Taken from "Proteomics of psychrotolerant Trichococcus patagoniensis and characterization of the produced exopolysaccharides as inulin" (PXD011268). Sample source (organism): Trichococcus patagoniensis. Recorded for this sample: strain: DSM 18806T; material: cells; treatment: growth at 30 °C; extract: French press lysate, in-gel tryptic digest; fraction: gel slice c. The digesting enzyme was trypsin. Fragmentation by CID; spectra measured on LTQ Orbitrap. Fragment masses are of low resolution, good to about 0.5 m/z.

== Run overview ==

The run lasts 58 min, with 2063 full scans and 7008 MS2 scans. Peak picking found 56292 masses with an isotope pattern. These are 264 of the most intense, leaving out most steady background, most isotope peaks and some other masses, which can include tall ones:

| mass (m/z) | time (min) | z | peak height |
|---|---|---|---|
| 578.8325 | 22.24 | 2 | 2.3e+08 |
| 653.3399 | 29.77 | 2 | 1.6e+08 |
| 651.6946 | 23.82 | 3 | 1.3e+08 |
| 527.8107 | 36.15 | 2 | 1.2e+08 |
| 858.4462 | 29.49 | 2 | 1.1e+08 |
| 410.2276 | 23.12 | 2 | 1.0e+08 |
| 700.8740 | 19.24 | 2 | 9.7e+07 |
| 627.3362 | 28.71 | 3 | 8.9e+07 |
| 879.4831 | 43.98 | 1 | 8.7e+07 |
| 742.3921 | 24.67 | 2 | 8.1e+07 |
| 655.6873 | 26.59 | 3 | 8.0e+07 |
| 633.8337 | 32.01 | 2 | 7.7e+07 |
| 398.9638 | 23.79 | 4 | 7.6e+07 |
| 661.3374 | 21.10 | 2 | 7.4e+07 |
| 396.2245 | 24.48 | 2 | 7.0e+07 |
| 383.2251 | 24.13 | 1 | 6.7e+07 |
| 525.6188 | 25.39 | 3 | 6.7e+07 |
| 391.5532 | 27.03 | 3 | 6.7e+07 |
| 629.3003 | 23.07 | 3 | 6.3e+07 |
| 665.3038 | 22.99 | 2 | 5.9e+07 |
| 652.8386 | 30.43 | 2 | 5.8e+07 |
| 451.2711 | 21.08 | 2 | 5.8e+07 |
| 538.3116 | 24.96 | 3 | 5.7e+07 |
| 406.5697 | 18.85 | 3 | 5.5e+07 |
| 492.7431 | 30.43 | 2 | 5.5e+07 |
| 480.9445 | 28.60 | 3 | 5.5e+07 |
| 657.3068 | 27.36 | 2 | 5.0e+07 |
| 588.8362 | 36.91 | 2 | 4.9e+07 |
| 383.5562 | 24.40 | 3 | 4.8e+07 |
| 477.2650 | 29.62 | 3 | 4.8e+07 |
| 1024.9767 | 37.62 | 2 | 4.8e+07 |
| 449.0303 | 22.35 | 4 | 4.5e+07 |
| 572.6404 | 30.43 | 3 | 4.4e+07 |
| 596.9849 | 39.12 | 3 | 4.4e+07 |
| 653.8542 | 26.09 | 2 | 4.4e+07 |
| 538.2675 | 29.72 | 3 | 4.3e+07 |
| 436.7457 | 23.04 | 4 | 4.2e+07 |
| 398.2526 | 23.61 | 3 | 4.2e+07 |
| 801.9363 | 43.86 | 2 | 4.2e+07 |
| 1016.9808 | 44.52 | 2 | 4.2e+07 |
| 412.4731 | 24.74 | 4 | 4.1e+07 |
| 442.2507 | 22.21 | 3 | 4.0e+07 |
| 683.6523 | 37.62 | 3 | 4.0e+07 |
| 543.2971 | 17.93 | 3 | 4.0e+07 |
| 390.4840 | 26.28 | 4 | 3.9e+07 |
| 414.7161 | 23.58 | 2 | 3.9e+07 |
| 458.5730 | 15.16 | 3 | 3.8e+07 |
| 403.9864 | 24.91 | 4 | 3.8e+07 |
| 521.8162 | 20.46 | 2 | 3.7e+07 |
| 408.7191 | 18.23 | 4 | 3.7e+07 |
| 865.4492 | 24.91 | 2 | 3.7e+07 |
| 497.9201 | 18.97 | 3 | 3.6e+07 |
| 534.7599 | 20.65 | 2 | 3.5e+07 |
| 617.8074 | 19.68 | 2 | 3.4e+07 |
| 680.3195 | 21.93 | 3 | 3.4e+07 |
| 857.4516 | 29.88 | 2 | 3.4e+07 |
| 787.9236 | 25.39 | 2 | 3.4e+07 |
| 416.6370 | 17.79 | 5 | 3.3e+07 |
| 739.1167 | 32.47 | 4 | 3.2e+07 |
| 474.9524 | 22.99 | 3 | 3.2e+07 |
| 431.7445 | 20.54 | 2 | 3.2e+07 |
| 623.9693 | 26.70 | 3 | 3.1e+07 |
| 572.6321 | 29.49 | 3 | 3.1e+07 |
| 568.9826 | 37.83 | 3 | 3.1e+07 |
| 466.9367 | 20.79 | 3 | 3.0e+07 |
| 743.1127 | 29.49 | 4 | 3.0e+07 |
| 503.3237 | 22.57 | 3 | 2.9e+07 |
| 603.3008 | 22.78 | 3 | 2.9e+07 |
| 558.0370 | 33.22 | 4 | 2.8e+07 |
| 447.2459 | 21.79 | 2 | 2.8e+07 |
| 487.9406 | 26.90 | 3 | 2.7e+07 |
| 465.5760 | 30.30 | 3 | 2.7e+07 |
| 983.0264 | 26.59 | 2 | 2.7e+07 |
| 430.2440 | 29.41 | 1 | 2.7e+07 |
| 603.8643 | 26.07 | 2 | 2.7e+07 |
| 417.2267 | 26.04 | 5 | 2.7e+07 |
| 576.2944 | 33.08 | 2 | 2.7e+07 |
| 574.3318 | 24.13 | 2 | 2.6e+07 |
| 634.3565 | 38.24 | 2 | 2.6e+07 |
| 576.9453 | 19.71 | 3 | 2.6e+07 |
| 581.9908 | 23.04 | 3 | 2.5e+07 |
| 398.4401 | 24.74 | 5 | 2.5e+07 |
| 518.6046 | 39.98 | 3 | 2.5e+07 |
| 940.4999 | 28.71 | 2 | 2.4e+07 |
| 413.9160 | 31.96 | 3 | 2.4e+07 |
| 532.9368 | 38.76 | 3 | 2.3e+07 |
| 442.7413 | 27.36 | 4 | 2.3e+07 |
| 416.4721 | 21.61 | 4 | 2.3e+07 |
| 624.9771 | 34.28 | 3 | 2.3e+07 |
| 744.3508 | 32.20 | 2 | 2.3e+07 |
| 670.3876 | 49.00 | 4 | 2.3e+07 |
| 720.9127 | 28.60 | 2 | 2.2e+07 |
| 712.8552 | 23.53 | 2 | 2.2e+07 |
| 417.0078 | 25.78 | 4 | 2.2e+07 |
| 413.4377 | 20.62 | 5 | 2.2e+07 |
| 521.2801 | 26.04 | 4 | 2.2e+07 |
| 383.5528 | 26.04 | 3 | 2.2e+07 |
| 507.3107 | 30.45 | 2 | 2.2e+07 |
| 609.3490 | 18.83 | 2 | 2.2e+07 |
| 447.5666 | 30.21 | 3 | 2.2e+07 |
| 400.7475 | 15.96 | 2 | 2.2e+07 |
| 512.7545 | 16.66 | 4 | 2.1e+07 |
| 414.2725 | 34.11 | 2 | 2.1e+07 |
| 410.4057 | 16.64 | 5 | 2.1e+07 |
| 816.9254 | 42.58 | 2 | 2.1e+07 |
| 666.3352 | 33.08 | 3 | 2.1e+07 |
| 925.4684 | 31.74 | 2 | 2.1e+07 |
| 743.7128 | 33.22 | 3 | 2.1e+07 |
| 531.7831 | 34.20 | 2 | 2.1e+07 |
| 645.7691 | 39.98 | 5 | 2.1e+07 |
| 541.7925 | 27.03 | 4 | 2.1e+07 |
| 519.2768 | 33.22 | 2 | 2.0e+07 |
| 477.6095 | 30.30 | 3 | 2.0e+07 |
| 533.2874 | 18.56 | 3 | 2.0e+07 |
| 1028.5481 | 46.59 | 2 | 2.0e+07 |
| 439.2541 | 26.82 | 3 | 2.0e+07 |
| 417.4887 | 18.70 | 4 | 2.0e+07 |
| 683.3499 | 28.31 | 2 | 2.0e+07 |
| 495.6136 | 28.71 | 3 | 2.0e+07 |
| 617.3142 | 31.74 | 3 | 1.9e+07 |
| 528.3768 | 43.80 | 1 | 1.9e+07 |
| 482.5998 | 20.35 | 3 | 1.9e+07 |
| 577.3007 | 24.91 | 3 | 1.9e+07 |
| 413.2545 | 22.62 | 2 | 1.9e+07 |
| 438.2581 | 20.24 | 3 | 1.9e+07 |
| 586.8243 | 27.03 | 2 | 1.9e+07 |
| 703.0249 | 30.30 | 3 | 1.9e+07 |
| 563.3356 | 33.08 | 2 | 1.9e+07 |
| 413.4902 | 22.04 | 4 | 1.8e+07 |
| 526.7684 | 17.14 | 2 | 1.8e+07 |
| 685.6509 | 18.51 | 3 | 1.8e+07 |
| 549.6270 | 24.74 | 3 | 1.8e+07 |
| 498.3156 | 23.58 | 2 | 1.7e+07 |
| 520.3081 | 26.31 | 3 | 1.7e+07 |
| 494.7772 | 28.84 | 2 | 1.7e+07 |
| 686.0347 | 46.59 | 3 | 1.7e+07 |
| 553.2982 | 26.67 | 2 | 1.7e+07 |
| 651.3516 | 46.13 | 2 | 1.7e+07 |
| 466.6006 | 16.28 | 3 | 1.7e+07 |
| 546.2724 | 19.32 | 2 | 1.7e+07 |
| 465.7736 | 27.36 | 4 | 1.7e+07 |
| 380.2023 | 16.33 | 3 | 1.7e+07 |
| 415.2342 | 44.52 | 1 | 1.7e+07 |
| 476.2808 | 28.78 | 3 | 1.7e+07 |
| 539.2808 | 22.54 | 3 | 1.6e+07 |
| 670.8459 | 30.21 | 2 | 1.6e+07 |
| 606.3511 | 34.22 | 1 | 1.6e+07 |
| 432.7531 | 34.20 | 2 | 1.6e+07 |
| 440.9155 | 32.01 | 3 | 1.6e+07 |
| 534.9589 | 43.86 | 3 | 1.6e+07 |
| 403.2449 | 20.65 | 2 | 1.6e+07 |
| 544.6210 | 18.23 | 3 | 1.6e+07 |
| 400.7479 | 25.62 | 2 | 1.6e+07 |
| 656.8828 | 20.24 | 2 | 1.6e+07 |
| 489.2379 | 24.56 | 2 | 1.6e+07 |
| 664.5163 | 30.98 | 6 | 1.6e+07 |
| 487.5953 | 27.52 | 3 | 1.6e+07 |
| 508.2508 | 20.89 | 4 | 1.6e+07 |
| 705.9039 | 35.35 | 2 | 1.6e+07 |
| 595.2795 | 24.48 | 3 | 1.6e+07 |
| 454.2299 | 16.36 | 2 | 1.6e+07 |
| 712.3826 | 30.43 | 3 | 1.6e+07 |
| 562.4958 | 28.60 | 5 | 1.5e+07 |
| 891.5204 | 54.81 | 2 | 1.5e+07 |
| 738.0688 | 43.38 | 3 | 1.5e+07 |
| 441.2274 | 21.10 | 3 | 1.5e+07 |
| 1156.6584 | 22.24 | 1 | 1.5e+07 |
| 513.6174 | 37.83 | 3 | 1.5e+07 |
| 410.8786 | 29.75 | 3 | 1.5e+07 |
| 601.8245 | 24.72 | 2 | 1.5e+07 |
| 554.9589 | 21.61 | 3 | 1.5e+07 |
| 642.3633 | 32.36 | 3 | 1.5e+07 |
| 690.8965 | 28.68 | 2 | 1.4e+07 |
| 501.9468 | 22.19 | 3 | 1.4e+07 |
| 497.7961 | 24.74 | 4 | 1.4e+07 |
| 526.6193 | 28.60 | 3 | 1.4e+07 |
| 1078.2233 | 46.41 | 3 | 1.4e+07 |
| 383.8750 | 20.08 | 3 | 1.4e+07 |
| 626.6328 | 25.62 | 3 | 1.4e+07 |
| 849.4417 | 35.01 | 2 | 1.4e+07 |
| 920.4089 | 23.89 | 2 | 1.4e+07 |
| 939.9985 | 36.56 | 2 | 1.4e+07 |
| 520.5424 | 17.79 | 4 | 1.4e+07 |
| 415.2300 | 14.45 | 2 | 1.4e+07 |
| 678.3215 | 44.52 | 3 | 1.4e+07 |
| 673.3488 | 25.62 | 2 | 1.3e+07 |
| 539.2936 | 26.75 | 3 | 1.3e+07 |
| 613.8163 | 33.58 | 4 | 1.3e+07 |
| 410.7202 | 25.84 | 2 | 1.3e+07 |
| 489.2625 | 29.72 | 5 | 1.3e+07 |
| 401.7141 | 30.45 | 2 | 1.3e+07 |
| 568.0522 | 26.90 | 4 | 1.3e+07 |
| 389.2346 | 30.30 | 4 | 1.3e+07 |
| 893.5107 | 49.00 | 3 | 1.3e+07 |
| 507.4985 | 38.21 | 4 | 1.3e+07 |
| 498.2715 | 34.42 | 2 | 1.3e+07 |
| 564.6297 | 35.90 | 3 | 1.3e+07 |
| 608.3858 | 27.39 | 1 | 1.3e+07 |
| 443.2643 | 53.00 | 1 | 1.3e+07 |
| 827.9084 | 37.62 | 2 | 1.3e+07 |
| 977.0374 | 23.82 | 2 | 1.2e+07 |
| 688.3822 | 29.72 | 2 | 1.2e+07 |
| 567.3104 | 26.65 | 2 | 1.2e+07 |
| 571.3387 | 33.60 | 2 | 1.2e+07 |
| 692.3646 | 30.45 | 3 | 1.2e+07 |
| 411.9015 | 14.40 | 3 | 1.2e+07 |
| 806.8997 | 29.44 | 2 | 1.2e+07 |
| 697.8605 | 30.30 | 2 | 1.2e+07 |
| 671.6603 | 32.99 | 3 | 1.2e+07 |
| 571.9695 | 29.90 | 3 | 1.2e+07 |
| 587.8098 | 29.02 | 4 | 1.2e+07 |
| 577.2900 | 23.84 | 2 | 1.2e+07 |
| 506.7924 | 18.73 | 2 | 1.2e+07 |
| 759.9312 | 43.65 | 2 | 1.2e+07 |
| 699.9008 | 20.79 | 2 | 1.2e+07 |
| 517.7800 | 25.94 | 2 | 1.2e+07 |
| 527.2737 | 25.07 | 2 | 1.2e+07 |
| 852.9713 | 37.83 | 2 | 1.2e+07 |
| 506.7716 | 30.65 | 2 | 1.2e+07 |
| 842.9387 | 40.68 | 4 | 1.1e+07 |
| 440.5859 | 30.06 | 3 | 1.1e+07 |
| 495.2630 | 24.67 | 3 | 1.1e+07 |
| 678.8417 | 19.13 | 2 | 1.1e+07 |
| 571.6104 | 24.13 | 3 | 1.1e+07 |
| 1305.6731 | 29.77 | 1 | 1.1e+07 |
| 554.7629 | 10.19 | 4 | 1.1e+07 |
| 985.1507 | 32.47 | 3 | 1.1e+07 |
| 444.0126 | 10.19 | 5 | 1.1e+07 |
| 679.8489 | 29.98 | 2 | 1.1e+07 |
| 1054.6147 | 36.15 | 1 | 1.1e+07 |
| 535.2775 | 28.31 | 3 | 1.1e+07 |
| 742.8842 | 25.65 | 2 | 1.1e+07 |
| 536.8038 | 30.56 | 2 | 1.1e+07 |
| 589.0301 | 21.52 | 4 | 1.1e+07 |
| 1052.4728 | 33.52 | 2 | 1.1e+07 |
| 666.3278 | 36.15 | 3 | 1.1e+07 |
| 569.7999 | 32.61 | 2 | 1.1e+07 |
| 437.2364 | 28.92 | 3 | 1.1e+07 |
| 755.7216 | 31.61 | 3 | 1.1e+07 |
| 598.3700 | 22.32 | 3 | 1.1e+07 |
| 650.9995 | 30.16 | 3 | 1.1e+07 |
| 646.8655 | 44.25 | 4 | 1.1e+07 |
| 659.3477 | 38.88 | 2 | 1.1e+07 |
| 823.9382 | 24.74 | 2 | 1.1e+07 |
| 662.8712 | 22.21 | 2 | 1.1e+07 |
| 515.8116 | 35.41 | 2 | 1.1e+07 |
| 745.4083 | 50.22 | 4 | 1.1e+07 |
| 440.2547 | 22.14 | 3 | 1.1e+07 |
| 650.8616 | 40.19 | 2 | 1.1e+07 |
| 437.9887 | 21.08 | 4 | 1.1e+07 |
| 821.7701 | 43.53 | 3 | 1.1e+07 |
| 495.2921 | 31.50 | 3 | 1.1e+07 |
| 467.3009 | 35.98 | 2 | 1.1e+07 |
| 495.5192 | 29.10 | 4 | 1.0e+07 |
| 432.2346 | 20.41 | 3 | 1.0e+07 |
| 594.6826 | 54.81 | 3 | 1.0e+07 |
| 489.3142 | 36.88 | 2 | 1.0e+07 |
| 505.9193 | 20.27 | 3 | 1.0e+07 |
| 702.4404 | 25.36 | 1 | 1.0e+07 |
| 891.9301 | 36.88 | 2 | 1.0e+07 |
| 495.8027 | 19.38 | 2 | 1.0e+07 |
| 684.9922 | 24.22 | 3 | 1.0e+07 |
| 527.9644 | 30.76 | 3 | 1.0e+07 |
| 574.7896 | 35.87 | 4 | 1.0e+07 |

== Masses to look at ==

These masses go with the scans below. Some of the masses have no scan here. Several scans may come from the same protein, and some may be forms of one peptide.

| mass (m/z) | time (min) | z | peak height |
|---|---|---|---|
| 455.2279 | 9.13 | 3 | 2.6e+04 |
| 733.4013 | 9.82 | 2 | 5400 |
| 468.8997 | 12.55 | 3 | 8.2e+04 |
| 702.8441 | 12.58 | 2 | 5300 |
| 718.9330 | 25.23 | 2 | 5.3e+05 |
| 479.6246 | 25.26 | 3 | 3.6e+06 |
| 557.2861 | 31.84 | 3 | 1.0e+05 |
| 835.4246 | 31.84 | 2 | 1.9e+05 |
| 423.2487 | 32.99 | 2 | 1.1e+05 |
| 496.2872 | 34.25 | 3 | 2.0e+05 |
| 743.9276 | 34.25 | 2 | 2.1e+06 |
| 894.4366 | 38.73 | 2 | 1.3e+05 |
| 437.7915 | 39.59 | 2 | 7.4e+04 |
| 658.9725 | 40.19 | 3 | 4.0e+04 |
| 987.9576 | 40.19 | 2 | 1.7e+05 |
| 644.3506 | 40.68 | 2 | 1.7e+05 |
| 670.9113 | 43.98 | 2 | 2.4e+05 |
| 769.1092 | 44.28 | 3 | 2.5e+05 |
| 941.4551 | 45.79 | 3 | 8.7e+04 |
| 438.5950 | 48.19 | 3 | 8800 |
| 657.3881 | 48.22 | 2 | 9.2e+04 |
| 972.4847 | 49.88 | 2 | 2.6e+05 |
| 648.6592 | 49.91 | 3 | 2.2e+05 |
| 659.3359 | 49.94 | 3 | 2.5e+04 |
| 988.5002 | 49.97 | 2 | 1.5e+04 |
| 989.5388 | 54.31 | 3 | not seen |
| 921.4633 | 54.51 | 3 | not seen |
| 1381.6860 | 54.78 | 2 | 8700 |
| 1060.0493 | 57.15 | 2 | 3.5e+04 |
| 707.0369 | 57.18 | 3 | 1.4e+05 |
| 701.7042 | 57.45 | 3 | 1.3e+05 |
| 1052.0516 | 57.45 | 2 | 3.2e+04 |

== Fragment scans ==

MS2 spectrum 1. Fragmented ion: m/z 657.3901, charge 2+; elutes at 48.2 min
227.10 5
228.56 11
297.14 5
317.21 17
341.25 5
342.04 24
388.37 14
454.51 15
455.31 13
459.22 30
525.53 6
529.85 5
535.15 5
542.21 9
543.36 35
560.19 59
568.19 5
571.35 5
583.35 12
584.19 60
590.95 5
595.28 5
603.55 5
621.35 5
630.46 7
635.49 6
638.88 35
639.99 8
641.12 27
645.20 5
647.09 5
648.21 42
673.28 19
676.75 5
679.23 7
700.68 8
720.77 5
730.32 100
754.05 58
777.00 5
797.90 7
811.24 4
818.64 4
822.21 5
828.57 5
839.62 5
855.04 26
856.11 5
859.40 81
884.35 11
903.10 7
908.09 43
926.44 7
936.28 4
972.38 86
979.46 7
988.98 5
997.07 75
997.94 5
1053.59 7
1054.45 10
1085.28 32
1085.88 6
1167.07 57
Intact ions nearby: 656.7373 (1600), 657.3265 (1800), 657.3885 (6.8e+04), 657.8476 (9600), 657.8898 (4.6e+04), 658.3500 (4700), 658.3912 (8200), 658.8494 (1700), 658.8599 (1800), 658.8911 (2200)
Ion assignments: 317.21 is y_3, 342.04 is b_3, 388.37 is y_4, 459.22 is y_5, 542.21 is y_6-H2O, 543.36 is y_11²⁺, 560.19 is y_6, 584.19 is b_5, 641.12 is b_6, 648.21 is precursor-H2O²⁺, 673.28 is y_7, 730.32 is y_8, 754.05 is b_7, 859.40 is y_9, 926.44 is b_9, 972.38 is y_10, 979.46 is b_10-H2O, 1054.45 is b_11, 1085.28 is y_11
Peptide: DILLEGLTAAGLK
Certainty: 0.99
Source protein: Aminotransferase (C8U37_1308, A0A2T5I8U2)

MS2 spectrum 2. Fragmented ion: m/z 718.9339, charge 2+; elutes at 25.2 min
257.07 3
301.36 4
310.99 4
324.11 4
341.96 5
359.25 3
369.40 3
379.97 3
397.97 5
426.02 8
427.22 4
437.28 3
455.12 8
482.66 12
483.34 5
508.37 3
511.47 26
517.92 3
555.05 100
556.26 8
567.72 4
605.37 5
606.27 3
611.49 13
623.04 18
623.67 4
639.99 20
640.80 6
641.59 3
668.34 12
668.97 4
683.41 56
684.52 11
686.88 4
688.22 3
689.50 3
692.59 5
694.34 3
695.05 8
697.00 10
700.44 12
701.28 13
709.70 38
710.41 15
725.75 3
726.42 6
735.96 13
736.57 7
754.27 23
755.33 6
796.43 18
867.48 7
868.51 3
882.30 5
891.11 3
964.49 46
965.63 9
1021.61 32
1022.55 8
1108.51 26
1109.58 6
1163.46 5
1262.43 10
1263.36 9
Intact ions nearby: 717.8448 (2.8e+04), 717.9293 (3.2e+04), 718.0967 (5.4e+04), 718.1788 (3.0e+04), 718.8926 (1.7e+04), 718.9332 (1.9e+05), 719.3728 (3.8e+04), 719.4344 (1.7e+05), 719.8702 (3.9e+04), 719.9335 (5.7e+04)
Ion assignments: 310.99 is b_4-H2O, 359.25 is y_3, 397.97 is b_5-H2O, 455.12 is b_6-H2O, 482.66 is y_9²⁺, 511.47 is y_10²⁺, 555.05 is y_5 or y_11²⁺, 611.49 is y_12²⁺, 639.99 is y_13²⁺, 668.34 is y_14²⁺, 683.41 is y_6, 684.52 is y_6 iso1, 709.70 is precursor-H2O²⁺, 754.27 is b_9, 755.33 is b_9 iso1, 796.43 is y_7, 867.48 is y_8, 868.51 is y_8 iso1, 882.30 is b_10, 964.49 is y_9, 965.63 is y_9 iso1, 1021.61 is y_10, 1022.55 is y_10 iso1, 1108.51 is y_11, 1109.58 is y_11 iso1, 1262.43 is b_14, 1263.36 is b_14 iso1
Peptide: TGGLSGPAIKPVAIR
Certainty: 0.99
Source protein: Dihydroorotate dehydrogenase (pyrD, A0A2T5IL19)

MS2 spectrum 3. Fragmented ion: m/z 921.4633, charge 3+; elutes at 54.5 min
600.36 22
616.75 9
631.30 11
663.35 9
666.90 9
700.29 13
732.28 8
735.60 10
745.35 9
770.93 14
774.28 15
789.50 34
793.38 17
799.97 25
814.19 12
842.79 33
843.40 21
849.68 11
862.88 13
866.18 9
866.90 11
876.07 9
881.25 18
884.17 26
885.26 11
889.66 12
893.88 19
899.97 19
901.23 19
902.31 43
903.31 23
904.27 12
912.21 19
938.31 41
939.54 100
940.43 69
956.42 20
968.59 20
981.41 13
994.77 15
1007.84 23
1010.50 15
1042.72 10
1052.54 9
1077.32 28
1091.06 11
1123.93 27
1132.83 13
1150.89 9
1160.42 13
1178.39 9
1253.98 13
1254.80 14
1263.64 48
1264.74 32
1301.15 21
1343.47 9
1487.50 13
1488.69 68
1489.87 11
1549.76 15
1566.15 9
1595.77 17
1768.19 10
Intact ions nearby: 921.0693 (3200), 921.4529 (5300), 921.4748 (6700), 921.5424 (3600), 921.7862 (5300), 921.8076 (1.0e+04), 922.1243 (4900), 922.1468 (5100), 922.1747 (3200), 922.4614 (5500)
Ion assignments: 774.28 is y_7, 793.38 is y_15²⁺, 843.40 is y_16²⁺, 899.97 is y_17²⁺, 938.31 is b_18²⁺, 956.42 is y_18²⁺, 1052.54 is b_20²⁺
Peptide: IDTSETGFLITPEDLTAALDANPETK
Certainty: 0.60
Source protein: Aminotransferase (C8U37_1308, A0A2T5I8U2), if the peptide is right

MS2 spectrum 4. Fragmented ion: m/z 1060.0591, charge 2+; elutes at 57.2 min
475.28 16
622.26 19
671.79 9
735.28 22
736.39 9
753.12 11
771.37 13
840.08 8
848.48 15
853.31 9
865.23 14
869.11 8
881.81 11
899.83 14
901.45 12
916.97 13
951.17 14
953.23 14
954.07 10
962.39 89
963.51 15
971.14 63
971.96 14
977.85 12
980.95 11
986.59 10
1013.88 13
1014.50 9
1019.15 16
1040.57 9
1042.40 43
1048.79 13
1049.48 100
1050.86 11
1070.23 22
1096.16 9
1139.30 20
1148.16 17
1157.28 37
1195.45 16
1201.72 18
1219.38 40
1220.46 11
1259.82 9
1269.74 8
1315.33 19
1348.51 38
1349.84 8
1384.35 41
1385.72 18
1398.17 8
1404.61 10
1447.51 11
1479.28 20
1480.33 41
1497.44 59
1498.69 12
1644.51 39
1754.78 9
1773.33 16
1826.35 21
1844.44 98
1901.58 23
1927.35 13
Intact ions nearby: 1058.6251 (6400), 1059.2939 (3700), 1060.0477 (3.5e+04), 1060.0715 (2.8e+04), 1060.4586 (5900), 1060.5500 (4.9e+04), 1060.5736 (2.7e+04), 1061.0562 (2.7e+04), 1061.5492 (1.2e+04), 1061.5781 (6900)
Ion assignments: 735.28 is y_7, 736.39 is y_7 iso1, 753.12 is b_8-H2O, 953.23 is b_10-H2O, 954.07 is b_10-H2O iso1, 962.39 is y_9, 963.51 is y_9 iso1, 971.14 is b_10, 971.96 is b_10 iso1, 1049.48 is y_10, 1050.86 is precursor-H2O²⁺, 1070.23 is b_11, 1139.30 is b_12-H2O, 1148.16 is y_11, 1157.28 is b_12, 1219.38 is y_12, 1220.46 is y_12 iso1, 1348.51 is y_13, 1384.35 is b_14, 1447.51 is y_14, 1497.44 is b_15, 1644.51 is b_16, 1844.44 is b_18, 1901.58 is b_19
Peptide: VVTATEAVEAVSNILM[+15.9949]EAGAK
Certainty: 0.99
Source protein: Ribosomal protein L11 methyltransferase (prmA, A0A2T5IKE9)

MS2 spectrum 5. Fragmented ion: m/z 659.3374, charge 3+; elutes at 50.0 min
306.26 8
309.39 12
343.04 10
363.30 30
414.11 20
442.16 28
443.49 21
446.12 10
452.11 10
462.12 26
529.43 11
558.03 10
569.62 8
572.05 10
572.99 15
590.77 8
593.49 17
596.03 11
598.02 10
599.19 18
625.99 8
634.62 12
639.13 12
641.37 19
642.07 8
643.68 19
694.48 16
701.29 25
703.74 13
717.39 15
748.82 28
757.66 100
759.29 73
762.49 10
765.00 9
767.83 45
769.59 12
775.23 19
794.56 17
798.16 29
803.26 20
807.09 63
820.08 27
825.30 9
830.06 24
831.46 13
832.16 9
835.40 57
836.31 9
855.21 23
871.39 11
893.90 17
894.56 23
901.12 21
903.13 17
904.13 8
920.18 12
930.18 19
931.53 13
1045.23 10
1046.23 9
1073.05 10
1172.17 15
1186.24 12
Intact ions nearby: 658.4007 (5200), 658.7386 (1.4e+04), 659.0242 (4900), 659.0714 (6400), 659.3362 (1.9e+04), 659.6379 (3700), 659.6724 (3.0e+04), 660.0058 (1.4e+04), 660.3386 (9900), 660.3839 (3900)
Ion assignments: 442.16 is b_5, 462.12 is y_4, 701.29 is b_15²⁺, 703.74 is y_13²⁺, 757.66 is b_16²⁺, 759.29 is y_15-NH3²⁺ or y_15-H2O²⁺, 767.83 is y_15²⁺, 803.26 is y_16²⁺, 807.09 is b_17²⁺, 855.21 is b_10
Peptide: AVEAAGADGISMINTLVGMR
Certainty: 0.90
Source protein: Dihydroorotate dehydrogenase (pyrD, A0A2T5IL19)

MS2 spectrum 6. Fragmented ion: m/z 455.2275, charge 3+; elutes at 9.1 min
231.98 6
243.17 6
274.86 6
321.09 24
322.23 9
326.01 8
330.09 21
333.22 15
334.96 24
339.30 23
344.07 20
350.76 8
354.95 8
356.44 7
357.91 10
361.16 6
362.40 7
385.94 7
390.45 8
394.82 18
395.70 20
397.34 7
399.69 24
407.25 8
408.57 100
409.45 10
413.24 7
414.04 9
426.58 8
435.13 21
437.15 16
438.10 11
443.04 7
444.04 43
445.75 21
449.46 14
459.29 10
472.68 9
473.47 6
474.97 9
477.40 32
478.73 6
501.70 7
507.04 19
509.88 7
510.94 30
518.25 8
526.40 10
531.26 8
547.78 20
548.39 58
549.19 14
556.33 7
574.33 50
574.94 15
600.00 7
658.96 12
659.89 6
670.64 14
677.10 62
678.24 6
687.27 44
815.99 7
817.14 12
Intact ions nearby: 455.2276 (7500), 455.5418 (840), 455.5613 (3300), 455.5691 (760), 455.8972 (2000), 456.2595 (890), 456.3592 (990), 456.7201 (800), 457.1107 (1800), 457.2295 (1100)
Ion assignments: 339.30 is y_6²⁺, 344.07 is b_7²⁺ or y_3-H2O, 395.70 is y_7²⁺, 408.57 is b_8²⁺, 444.04 is b_9²⁺, 449.46 is precursor-H2O³⁺, 459.29 is y_4-H2O, 477.40 is y_4, 531.26 is y_5-NH3, 548.39 is y_5, 574.33 is y_11²⁺ or b_6, 677.10 is y_6, 678.24 is y_6 iso1, 687.27 is b_7
Peptide: TDKGATLEADQSK
Certainty: 0.99
Source protein: Regulatory protein YycI of two-component signal transduction system YycFG (C8U37_11759, A0A2T5IF49)

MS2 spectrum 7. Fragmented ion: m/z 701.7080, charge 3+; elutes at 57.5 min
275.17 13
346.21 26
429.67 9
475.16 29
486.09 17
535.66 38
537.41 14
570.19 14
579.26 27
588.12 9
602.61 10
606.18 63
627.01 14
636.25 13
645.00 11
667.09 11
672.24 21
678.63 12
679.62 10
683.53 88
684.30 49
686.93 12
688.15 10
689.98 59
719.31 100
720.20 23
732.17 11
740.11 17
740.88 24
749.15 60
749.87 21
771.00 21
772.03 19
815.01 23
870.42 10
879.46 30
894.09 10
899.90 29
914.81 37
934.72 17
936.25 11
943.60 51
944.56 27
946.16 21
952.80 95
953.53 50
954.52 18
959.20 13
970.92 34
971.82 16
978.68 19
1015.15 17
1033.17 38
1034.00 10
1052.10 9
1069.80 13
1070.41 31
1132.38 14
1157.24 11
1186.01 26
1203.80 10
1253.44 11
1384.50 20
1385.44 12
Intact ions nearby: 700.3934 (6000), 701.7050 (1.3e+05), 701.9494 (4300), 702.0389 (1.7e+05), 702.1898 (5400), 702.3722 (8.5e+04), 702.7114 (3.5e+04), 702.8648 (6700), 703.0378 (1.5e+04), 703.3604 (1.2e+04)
Relative to scan 4, the neutral mass is about 16.00 Da lighter. Recurring here: that scan's b_11 and b_14. Moved by the same mass: scan 4's y_7 to 719.31, y_11 to 1132.38.
Ion assignments: 275.17 is y_3, 346.21 is y_4, 475.16 is y_5, 486.09 is b_10²⁺, 535.66 is b_11²⁺, 570.19 is b_12-H2O²⁺, 579.26 is b_12²⁺, 606.18 is y_6, 636.25 is b_13²⁺, 667.09 is y_13²⁺, 672.24 is b_7, 719.31 is y_7, 720.20 is y_7 iso1, 749.15 is b_15²⁺, 815.01 is b_16²⁺, 870.42 is b_17-H2O²⁺, 879.46 is b_17²⁺, 914.81 is b_18²⁺, 943.60 is b_19²⁺, 952.80 is y_19²⁺, 1070.41 is b_11, 1132.38 is y_11, 1384.50 is b_14, 1385.44 is b_14 iso1
Peptide: VVTATEAVEAVSNILMEAGAK
Certainty: 0.99
Source protein: Ribosomal protein L11 methyltransferase (prmA, A0A2T5IKE9)

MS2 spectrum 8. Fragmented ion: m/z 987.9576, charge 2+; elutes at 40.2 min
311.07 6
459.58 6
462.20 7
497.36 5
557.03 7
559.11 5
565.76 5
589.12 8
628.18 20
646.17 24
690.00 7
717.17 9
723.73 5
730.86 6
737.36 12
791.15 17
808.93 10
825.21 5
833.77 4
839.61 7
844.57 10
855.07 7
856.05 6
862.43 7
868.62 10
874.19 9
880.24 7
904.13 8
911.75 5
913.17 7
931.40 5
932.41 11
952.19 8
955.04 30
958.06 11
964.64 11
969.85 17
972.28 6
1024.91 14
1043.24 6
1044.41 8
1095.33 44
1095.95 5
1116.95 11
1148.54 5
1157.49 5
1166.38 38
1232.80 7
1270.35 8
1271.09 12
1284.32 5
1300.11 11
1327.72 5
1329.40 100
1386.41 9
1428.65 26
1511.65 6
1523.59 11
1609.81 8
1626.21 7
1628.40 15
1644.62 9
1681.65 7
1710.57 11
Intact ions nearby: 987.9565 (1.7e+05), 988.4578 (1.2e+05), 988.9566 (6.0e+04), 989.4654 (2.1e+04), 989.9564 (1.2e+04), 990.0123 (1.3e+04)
Ion assignments: 589.12 is y_5, 628.18 is b_7-H2O, 646.17 is b_7, 791.15 is b_8-H2O, 808.93 is b_8, 880.24 is b_9, 932.41 is y_8, 952.19 is y_17²⁺, 1043.24 is b_10, 1095.33 is y_9, 1148.54 is y_10-H2O, 1166.38 is y_10, 1329.40 is y_11, 1386.41 is b_13, 1428.65 is y_12, 1511.65 is y_13-H2O, 1628.40 is b_15, 1644.62 is y_14, 1681.65 is b_16-H2O
Peptide: AMGADTVYAYDIDEIATR
Certainty: 0.99
Source protein: Ribosomal protein L11 methyltransferase (prmA, A0A2T5IKE9)

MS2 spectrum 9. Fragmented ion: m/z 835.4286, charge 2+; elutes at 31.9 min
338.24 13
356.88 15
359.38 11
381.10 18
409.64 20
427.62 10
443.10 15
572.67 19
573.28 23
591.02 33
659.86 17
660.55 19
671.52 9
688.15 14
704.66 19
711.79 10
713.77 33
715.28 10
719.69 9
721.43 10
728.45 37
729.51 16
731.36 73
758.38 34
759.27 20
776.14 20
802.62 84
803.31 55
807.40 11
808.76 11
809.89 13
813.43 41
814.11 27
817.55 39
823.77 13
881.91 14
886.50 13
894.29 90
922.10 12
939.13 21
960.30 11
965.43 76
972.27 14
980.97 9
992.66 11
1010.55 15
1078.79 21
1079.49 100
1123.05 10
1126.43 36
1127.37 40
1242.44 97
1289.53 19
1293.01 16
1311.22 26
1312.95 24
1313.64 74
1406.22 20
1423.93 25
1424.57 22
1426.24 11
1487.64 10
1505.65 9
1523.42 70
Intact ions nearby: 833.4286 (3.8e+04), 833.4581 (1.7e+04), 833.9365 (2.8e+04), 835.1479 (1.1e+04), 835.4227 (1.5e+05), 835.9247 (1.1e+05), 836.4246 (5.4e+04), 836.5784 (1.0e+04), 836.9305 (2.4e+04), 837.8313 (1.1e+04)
Ion assignments: 356.88 is b_3, 573.28 is y_5, 591.02 is b_5, 688.15 is b_6-NH3, 713.77 is y_13²⁺, 731.36 is y_7, 776.14 is b_7, 894.29 is y_8, 939.13 is b_8, 965.43 is y_9, 1079.49 is y_10, 1242.44 is y_11, 1313.64 is y_12, 1424.57 is b_13, 1505.65 is b_14-H2O, 1523.42 is b_14
Peptide: ENIAYNAYASDVIVK
Certainty: 0.99
Source protein: Ribosomal protein L11 methyltransferase (prmA, A0A2T5IKE9)

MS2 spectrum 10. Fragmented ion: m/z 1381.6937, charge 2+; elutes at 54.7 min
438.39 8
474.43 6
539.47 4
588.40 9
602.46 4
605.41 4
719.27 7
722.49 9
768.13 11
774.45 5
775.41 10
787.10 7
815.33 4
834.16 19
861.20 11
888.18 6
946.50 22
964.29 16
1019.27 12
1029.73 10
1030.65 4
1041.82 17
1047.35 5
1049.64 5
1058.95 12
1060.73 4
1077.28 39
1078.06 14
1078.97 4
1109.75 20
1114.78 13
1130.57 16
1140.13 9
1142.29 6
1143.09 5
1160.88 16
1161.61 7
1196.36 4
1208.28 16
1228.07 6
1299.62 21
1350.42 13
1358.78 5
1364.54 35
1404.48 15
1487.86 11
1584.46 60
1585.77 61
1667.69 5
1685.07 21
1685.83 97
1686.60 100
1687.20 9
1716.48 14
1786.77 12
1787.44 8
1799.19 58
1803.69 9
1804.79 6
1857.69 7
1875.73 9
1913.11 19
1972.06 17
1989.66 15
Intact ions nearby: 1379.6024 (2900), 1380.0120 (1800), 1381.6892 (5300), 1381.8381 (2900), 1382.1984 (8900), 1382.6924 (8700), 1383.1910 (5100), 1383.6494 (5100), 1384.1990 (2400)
Ion assignments: 588.40 is y_5, 774.45 is y_7, 834.16 is b_8-NH3 or y_16-H2O²⁺, 964.29 is b_9, 1077.28 is b_10, 1130.57 is y_11, 1404.48 is b_13, 1487.86 is y_14, 1584.46 is y_15, 1667.69 is y_16-H2O, 1685.83 is y_16, 1786.77 is b_17-H2O, 1799.19 is y_17, 1857.69 is b_18-H2O, 1875.73 is b_18
Peptide: IDTSETGFLITPEDLTAALDANPETK
Certainty: 0.99
Source protein: Aminotransferase (C8U37_1308, A0A2T5I8U2)

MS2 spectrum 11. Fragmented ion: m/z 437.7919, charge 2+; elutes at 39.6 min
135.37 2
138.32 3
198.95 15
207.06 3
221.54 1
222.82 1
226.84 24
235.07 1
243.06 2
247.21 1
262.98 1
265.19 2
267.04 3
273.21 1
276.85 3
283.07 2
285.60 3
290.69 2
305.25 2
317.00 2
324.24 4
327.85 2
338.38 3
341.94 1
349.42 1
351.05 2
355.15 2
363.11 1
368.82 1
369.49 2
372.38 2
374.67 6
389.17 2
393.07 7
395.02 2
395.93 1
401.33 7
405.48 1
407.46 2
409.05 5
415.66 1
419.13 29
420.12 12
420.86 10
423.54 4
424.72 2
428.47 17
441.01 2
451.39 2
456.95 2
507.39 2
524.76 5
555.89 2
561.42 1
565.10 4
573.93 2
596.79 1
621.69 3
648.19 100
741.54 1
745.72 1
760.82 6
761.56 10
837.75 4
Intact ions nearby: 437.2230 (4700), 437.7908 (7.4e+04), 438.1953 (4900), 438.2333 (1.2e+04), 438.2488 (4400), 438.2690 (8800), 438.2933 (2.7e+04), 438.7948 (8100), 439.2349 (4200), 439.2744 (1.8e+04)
Ion assignments: 198.95 is a_2, 226.84 is b_2, 389.17 is y_3-H2O, 428.47 is precursor-H2O²⁺, 648.19 is y_6, 761.56 is y_7
Peptide: ILAAVLFK
Certainty: 0.85
Source protein: Xaa-Pro aminopeptidase (C8U37_109116, A0A2T5IKK4)

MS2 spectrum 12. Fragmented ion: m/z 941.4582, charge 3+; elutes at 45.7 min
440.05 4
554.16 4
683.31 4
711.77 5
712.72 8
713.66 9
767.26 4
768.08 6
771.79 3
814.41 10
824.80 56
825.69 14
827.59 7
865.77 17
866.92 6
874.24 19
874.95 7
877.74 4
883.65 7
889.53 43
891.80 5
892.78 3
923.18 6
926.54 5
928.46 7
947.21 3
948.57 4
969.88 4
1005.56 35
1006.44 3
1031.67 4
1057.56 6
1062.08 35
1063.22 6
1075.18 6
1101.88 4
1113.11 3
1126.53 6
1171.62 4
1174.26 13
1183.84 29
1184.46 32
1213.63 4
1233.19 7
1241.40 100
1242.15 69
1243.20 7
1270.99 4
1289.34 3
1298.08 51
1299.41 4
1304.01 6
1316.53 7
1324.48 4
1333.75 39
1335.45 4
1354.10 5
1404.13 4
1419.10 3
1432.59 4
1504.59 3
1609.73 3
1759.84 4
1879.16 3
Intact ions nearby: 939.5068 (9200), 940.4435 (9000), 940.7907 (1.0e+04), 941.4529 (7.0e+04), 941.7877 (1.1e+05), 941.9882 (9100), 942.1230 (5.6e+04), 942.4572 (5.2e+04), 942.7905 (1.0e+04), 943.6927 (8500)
Ion assignments: 768.08 is y_13²⁺, 824.80 is y_14²⁺, 865.77 is y_22³⁺ or y_15-H2O²⁺, 874.24 is y_15²⁺, 889.53 is y_23³⁺, 928.46 is b_9, 1005.56 is y_17²⁺, 1057.56 is b_10-H2O, 1062.08 is y_18²⁺, 1075.18 is b_20²⁺, 1126.53 is y_19²⁺, 1184.46 is y_20²⁺, 1241.40 is y_21²⁺, 1298.08 is y_22²⁺, 1333.75 is y_23²⁺, 1759.84 is b_16
Peptide: GVAIDDELDFVNLQDDGFGQIKEER
Certainty: 0.99
Source protein: Ribosomal protein L11 methyltransferase (prmA, A0A2T5IKE9)

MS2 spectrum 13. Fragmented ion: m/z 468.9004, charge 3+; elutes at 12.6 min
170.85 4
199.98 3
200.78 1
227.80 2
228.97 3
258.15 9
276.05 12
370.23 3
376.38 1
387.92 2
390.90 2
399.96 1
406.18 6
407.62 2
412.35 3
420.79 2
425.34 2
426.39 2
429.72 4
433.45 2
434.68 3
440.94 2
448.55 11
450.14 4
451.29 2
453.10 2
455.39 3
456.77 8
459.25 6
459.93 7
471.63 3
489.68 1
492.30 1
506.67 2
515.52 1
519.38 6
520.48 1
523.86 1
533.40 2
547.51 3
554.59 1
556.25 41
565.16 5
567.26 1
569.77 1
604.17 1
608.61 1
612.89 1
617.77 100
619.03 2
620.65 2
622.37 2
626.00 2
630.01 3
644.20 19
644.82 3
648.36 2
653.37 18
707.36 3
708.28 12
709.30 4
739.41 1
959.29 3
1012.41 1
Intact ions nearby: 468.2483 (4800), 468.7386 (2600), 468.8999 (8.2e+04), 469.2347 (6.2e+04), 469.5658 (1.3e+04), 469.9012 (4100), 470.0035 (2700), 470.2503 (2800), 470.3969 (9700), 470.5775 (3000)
Ion assignments: 170.85 is b_2, 258.15 is y_2-H2O, 276.05 is y_2, 370.23 is b_7-H2O²⁺, 434.68 is b_8-H2O²⁺, 556.25 is b_10-H2O²⁺, 565.16 is b_10²⁺, 617.77 is y_10²⁺, 644.20 is b_6, 648.36 is y_5, 653.37 is y_11²⁺
Peptide: VATEKDLEQDEK
Certainty: 0.99
Source protein: Cell fate regulator YaaT (PSP1 superfamily) (C8U37_11617, A0A2T5IFQ9)

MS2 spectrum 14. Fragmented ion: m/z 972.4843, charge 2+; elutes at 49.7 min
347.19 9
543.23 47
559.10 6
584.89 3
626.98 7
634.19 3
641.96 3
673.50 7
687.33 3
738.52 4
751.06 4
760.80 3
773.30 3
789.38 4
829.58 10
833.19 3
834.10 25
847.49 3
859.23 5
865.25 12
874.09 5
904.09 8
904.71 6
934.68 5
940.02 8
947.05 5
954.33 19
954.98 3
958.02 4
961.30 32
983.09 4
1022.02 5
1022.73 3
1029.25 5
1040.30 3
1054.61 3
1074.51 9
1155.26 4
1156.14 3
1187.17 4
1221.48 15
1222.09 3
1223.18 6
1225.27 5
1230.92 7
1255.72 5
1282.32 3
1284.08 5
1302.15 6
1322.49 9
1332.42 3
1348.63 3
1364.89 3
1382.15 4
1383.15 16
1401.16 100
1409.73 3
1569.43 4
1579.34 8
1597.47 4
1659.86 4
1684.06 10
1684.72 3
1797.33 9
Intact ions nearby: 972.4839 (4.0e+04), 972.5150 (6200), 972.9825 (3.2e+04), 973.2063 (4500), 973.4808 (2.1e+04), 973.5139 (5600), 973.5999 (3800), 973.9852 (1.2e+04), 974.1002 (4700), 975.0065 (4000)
Ion assignments: 347.19 is y_3, 543.23 is y_5, 789.38 is y_7, 865.25 is y_15²⁺, 904.09 is y_8, 961.30 is y_9, 983.09 is b_8, 1040.30 is b_9, 1074.51 is y_10, 1155.26 is b_10, 1156.14 is b_10 iso1, 1221.48 is y_11, 1302.15 is b_11, 1322.49 is y_12, 1401.16 is b_12, 1409.73 is y_13, 1597.47 is b_14, 1684.72 is b_15
Peptide: TLC[+57.0215]C[+57.0215]STFLGDFVPVSIK
Certainty: 0.99
Source protein: Cell fate regulator YaaT (PSP1 superfamily) (C8U37_11617, A0A2T5IFQ9)

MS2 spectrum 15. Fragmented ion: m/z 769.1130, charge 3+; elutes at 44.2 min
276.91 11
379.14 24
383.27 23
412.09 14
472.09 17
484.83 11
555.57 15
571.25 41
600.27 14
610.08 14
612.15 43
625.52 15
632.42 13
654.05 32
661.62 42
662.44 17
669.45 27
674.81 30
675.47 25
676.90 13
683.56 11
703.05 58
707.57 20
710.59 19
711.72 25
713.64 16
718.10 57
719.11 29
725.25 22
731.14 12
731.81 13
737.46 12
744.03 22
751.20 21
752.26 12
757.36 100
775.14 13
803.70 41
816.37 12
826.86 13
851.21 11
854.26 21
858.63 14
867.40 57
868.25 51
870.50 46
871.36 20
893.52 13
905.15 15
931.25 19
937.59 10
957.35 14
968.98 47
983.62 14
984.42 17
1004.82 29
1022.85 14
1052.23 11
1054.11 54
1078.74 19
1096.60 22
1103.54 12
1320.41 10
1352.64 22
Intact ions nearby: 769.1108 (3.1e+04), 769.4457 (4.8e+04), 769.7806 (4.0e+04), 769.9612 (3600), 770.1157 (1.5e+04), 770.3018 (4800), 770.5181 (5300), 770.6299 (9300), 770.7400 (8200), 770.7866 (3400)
Ion assignments: 379.14 is y_6²⁺, 484.83 is b_10²⁺, 571.25 is y_5, 661.62 is b_14²⁺, 669.45 is y_12²⁺, 703.05 is y_20³⁺, 718.10 is b_15²⁺, 757.36 is y_6, 775.14 is b_16²⁺, 870.50 is y_7, 871.36 is y_7 iso1, 905.15 is y_17²⁺, 968.98 is y_18²⁺, 983.62 is y_8, 1004.82 is y_19²⁺, 1054.11 is y_20²⁺, 1096.60 is y_9, 1103.54 is y_21²⁺
Peptide: VVVAKPGAVM[+15.9949]PSGLIIWPGELR
Certainty: 0.90
Source protein: tRNA-binding protein (C8U37_10147, A0A2T5IQW1)

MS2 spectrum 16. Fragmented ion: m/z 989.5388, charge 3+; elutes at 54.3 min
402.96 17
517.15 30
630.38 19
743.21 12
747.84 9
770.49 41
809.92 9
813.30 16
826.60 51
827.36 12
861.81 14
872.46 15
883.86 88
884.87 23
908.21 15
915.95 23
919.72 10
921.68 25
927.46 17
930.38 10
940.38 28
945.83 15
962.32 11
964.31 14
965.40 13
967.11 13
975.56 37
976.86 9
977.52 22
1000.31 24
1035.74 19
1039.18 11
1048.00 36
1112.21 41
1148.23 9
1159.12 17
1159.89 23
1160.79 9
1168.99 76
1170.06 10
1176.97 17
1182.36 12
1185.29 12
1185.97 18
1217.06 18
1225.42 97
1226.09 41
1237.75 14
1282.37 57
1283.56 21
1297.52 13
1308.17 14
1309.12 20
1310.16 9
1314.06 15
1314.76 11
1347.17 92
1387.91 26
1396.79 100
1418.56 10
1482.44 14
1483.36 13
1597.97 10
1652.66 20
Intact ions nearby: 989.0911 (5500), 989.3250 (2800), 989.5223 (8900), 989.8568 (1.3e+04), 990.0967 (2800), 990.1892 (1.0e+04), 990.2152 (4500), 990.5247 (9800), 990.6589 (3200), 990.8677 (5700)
Ion assignments: 402.96 is y_3, 517.15 is y_4, 630.38 is y_5, 743.21 is y_6, 770.49 is b_13²⁺, 826.60 is b_14²⁺, 872.46 is y_7, 883.86 is b_15²⁺, 921.68 is y_16²⁺, 927.46 is b_16²⁺, 1000.31 is y_8, 1048.00 is b_18²⁺, 1112.21 is b_19²⁺, 1168.99 is b_20²⁺, 1185.97 is y_20²⁺, 1225.42 is b_21²⁺, 1282.37 is b_22²⁺, 1314.76 is y_11, 1347.17 is b_23²⁺, 1396.79 is b_24²⁺, 1482.44 is b_12, 1483.36 is b_12 iso1, 1652.66 is b_14
Peptide: LIEQLPQRM[+15.9949]DELGINSLQELINEVR
Certainty: 0.90
Source protein: Dihydroorotate dehydrogenase (pyrD, A0A2T5IL19)

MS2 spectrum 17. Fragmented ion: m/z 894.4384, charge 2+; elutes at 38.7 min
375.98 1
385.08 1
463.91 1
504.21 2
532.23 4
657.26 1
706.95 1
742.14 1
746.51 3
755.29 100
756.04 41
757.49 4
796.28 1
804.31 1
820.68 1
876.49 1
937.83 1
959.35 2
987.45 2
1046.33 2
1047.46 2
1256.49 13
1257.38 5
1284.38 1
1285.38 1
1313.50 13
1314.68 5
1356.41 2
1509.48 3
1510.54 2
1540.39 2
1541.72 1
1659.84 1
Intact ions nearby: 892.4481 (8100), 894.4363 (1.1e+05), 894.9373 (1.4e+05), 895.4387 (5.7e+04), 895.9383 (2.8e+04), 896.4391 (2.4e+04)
Ion assignments: 532.23 is b_5, 746.51 is y_14-H2O²⁺, 755.29 is y_14²⁺, 796.28 is y_7, 1046.33 is y_9, 1047.46 is y_9 iso1, 1256.49 is y_11, 1257.38 is y_11 iso1, 1313.50 is y_12, 1314.68 is y_12 iso1, 1509.48 is y_14, 1510.54 is y_14 iso1
Peptide: FMPVGPISYYEAGQTK
Certainty: 0.99
Source protein: Cell fate regulator YaaT (PSP1 superfamily) (C8U37_11617, A0A2T5IFQ9)

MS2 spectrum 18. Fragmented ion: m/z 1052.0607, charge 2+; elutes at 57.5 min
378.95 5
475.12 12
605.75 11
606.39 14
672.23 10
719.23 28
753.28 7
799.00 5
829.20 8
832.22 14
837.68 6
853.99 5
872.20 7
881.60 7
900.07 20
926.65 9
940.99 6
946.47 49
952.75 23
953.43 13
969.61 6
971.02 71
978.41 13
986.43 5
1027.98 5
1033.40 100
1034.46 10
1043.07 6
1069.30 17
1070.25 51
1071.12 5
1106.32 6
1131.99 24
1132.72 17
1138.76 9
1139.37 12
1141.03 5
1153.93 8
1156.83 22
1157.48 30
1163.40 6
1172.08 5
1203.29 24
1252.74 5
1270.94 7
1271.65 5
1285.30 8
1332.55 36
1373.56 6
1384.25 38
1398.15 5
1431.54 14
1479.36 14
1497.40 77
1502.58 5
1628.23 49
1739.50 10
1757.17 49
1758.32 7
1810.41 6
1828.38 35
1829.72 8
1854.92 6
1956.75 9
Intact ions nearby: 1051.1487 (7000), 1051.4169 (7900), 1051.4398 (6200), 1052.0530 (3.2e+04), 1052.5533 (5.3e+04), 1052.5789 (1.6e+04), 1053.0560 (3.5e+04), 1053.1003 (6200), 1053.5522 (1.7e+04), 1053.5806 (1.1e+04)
The same neutral mass as scan 7, at another charge and at about the same time. Recurring here: that scan's b_7, b_11, b_14, y_5, y_6, y_7 and y_19²⁺.
Ion assignments: 475.12 is y_5, 606.39 is y_6, 672.23 is b_7, 719.23 is y_7, 753.28 is b_8-H2O, 832.22 is y_8, 872.20 is a_9, 900.07 is b_9, 946.47 is y_9, 952.75 is y_19²⁺, 971.02 is b_10, 1033.40 is y_10, 1034.46 is y_10 iso1, 1043.07 is precursor-H2O²⁺, 1070.25 is b_11, 1071.12 is b_11 iso1, 1139.37 is b_12-H2O, 1157.48 is b_12, 1203.29 is y_12, 1271.65 is b_13, 1332.55 is y_13, 1384.25 is b_14, 1431.54 is y_14, 1497.40 is b_15, 1502.58 is y_15, 1739.50 is b_17-H2O, 1956.75 is b_20
Peptide: VVTATEAVEAVSNILMEAGAK
Certainty: 0.99
Source protein: Ribosomal protein L11 methyltransferase (prmA, A0A2T5IKE9)

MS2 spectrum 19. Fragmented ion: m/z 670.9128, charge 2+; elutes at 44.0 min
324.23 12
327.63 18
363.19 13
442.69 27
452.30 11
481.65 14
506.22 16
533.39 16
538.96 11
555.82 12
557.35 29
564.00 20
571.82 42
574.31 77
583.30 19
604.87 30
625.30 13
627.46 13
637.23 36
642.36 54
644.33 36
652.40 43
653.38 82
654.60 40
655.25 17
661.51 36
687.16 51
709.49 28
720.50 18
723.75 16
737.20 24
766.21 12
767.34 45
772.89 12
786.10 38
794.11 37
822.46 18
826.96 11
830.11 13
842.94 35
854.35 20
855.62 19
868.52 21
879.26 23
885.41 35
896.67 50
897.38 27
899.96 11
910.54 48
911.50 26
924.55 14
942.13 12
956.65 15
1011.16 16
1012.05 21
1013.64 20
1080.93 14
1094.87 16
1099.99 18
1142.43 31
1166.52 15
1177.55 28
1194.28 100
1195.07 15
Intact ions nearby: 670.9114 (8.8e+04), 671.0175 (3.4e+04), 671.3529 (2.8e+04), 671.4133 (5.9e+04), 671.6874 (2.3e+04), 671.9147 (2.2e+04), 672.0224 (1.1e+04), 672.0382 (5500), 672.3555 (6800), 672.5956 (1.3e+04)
Ion assignments: 571.82 is y_10²⁺, 574.31 is y_5, 661.51 is precursor-H2O²⁺, 687.16 is y_6, 767.34 is b_7, 786.10 is y_7, 854.35 is b_8, 1013.64 is y_9, 1142.43 is y_10, 1177.55 is b_11-NH3
Peptide: VVELNVLSQVIK
Certainty: 0.99
Source protein: Cell fate regulator YaaT (PSP1 superfamily) (C8U37_11617, A0A2T5IFQ9)

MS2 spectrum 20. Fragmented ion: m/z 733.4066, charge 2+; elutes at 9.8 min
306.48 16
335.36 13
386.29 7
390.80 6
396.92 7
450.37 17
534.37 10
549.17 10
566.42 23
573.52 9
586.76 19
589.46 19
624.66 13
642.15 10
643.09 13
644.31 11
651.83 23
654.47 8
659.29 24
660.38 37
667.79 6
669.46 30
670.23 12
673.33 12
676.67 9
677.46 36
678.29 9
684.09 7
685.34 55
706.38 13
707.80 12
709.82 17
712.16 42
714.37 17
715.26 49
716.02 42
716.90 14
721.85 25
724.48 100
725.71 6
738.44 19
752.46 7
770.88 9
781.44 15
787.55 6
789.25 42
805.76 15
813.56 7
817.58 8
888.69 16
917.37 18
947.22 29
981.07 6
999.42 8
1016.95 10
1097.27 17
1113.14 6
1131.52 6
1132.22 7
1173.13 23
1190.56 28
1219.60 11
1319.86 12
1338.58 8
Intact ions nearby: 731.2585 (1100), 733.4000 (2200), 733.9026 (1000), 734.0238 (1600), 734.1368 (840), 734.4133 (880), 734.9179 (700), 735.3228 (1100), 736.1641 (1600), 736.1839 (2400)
Ion assignments: none
Peptide: no reliable match

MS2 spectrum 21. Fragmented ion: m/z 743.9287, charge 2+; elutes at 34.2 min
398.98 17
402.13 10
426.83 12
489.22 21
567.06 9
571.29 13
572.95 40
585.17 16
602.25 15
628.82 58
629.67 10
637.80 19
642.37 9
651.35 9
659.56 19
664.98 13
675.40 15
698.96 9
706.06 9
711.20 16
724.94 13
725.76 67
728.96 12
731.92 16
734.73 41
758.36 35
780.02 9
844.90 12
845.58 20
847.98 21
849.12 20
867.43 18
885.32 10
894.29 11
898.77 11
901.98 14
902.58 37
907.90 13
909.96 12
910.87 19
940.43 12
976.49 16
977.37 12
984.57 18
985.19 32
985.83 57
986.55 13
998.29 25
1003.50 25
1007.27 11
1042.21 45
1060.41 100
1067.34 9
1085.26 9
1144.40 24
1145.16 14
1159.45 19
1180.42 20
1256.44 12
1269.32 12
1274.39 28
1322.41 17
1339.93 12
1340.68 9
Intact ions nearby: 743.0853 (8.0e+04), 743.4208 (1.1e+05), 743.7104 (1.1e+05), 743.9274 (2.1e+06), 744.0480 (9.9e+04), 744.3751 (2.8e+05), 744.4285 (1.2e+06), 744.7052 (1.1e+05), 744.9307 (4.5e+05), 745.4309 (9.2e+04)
Ion assignments: 402.13 is y_4, 489.22 is y_5, 585.17 is b_6, 602.25 is y_6, 637.80 is y_14²⁺, 642.37 is b_7, 711.20 is b_8-H2O, 734.73 is precursor-H2O²⁺, 758.36 is y_8, 845.58 is y_9, 867.43 is b_10-H2O, 885.32 is b_10, 902.58 is y_10, 998.29 is b_11, 1003.50 is y_11, 1060.41 is y_12, 1159.45 is y_13, 1274.39 is y_14
Peptide: VIDVGTGSGVLSIAAK
Certainty: 0.99
Source protein: Ribosomal protein L11 methyltransferase (prmA, A0A2T5IKE9)

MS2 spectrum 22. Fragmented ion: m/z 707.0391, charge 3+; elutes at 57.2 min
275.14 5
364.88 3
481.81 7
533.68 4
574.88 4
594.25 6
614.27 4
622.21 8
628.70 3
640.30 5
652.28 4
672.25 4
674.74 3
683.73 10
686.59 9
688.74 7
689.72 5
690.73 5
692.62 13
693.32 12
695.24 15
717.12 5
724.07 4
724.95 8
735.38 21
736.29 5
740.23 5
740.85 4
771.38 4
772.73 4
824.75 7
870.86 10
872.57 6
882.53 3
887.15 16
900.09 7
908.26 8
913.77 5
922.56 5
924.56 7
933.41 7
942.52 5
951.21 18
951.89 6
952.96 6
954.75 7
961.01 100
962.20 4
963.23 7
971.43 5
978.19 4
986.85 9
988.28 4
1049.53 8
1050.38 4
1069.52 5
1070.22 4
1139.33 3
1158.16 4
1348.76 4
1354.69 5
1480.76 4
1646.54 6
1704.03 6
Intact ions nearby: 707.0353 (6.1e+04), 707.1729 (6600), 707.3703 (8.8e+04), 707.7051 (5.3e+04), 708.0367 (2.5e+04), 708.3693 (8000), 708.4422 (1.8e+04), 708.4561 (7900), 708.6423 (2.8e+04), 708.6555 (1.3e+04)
The same neutral mass as scan 4, at another charge and at about the same time. The peaks in common include scan 4's b_10, y_7, y_10 and y_13.
Ion assignments: 275.14 is y_3, 481.81 is y_9²⁺, 574.88 is y_11²⁺, 622.21 is y_6, 672.25 is b_7, 674.74 is y_13²⁺, 683.73 is b_14-H2O²⁺, 692.62 is b_14²⁺, 735.38 is y_7, 736.29 is y_7 iso1, 771.38 is b_8, 887.15 is b_17²⁺, 942.52 is b_19-H2O²⁺, 951.21 is b_19²⁺, 961.01 is y_19²⁺, 971.43 is b_10, 986.85 is b_20²⁺, 1049.53 is y_10, 1050.38 is y_10 iso1, 1348.76 is y_13
Peptide: VVTATEAVEAVSNILM[+15.9949]EAGAK
Certainty: 0.99
Source protein: Ribosomal protein L11 methyltransferase (prmA, A0A2T5IKE9)

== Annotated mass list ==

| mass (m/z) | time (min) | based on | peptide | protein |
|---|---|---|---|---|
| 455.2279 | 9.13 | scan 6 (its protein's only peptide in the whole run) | TDKGATLEADQSK | Regulatory protein YycI of two-component signal transduction system YycFG (A0A2T5IF49) (rests on one peptide) |
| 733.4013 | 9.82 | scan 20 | no label | - |
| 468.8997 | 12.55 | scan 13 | VATEKDLEQDEK | Cell fate regulator YaaT (PSP1 superfamily) (A0A2T5IFQ9) |
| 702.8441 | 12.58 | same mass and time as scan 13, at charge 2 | VATEKDLEQDEK | Cell fate regulator YaaT (PSP1 superfamily) (A0A2T5IFQ9) |
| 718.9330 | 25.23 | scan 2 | TGGLSGPAIKPVAIR | pyrD |
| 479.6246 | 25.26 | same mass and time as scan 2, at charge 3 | TGGLSGPAIKPVAIR | pyrD |
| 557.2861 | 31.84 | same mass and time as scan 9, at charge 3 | ENIAYNAYASDVIVK | prmA |
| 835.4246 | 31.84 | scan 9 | ENIAYNAYASDVIVK | prmA |
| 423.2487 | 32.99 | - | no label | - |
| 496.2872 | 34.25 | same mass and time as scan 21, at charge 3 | VIDVGTGSGVLSIAAK | prmA |
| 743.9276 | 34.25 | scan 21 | VIDVGTGSGVLSIAAK | prmA |
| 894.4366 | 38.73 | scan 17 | FMPVGPISYYEAGQTK | Cell fate regulator YaaT (PSP1 superfamily) (A0A2T5IFQ9) |
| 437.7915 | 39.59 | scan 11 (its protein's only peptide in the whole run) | ILAAVLFK | Xaa-Pro aminopeptidase (A0A2T5IKK4) (rests on one peptide) |
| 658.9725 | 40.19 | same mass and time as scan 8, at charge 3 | AMGADTVYAYDIDEIATR | prmA |
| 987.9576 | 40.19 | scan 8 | AMGADTVYAYDIDEIATR | prmA |
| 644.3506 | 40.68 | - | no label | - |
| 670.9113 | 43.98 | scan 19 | VVELNVLSQVIK | Cell fate regulator YaaT (PSP1 superfamily) (A0A2T5IFQ9) |
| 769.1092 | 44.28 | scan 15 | VVVAKPGAVM[+15.9949]PSGLIIWPGELR | tRNA-binding protein (A0A2T5IQW1) |
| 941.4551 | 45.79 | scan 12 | GVAIDDELDFVNLQDDGFGQIKEER | prmA |
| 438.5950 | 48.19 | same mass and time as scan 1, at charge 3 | DILLEGLTAAGLK | Aminotransferase (A0A2T5I8U2) |
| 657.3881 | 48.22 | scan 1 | DILLEGLTAAGLK | Aminotransferase (A0A2T5I8U2) |
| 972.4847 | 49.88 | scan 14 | TLC[+57.0215]C[+57.0215]STFLGDFVPVSIK | Cell fate regulator YaaT (PSP1 superfamily) (A0A2T5IFQ9) |
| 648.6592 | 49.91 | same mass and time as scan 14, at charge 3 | TLC[+57.0215]C[+57.0215]STFLGDFVPVSIK | Cell fate regulator YaaT (PSP1 superfamily) (A0A2T5IFQ9) |
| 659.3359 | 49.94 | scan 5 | AVEAAGADGISMINTLVGMR | pyrD |
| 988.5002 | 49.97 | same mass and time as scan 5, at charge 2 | AVEAAGADGISMINTLVGMR | pyrD |
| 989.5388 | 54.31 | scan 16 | LIEQLPQRM[+15.9949]DELGINSLQELINEVR | pyrD |
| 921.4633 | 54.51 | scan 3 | IDTSETGFLITPEDLTAALDANPETK (uncertain) | Aminotransferase (A0A2T5I8U2), if the peptide is right |
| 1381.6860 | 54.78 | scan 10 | IDTSETGFLITPEDLTAALDANPETK | Aminotransferase (A0A2T5I8U2) |
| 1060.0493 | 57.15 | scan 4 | VVTATEAVEAVSNILM[+15.9949]EAGAK | prmA |
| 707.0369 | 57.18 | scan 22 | VVTATEAVEAVSNILM[+15.9949]EAGAK | prmA |
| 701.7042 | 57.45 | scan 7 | VVTATEAVEAVSNILMEAGAK | prmA |
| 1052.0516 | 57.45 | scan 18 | VVTATEAVEAVSNILMEAGAK | prmA |

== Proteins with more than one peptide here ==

- Scans 1 and 10: 2 peptides of Aminotransferase (C8U37_1308, A0A2T5I8U2). These scans cover residues 140-165 and 297-309 of its 388 residues. Scan 3 may belong here too.
- Scans 2, 5 and 16: 3 peptides of Dihydroorotate dehydrogenase (pyrD, A0A2T5IL19). These scans cover residues 179-198, 212-226 and 278-302 of its 309 residues.
- Scans 4, 7, 8, 9, 12, 18, 21 and 22: 5 peptides of Ribosomal protein L11 methyltransferase (prmA, A0A2T5IKE9). These scans cover residues 8-53, 179-212 and 216-230 of its 316 residues.
- Scans 13, 14, 17 and 19: 4 peptides of Cell fate regulator YaaT (PSP1 superfamily) (C8U37_11617, A0A2T5IFQ9). These scans cover residues 9-24, 66-77, 164-180 and 235-246 of its 263 residues.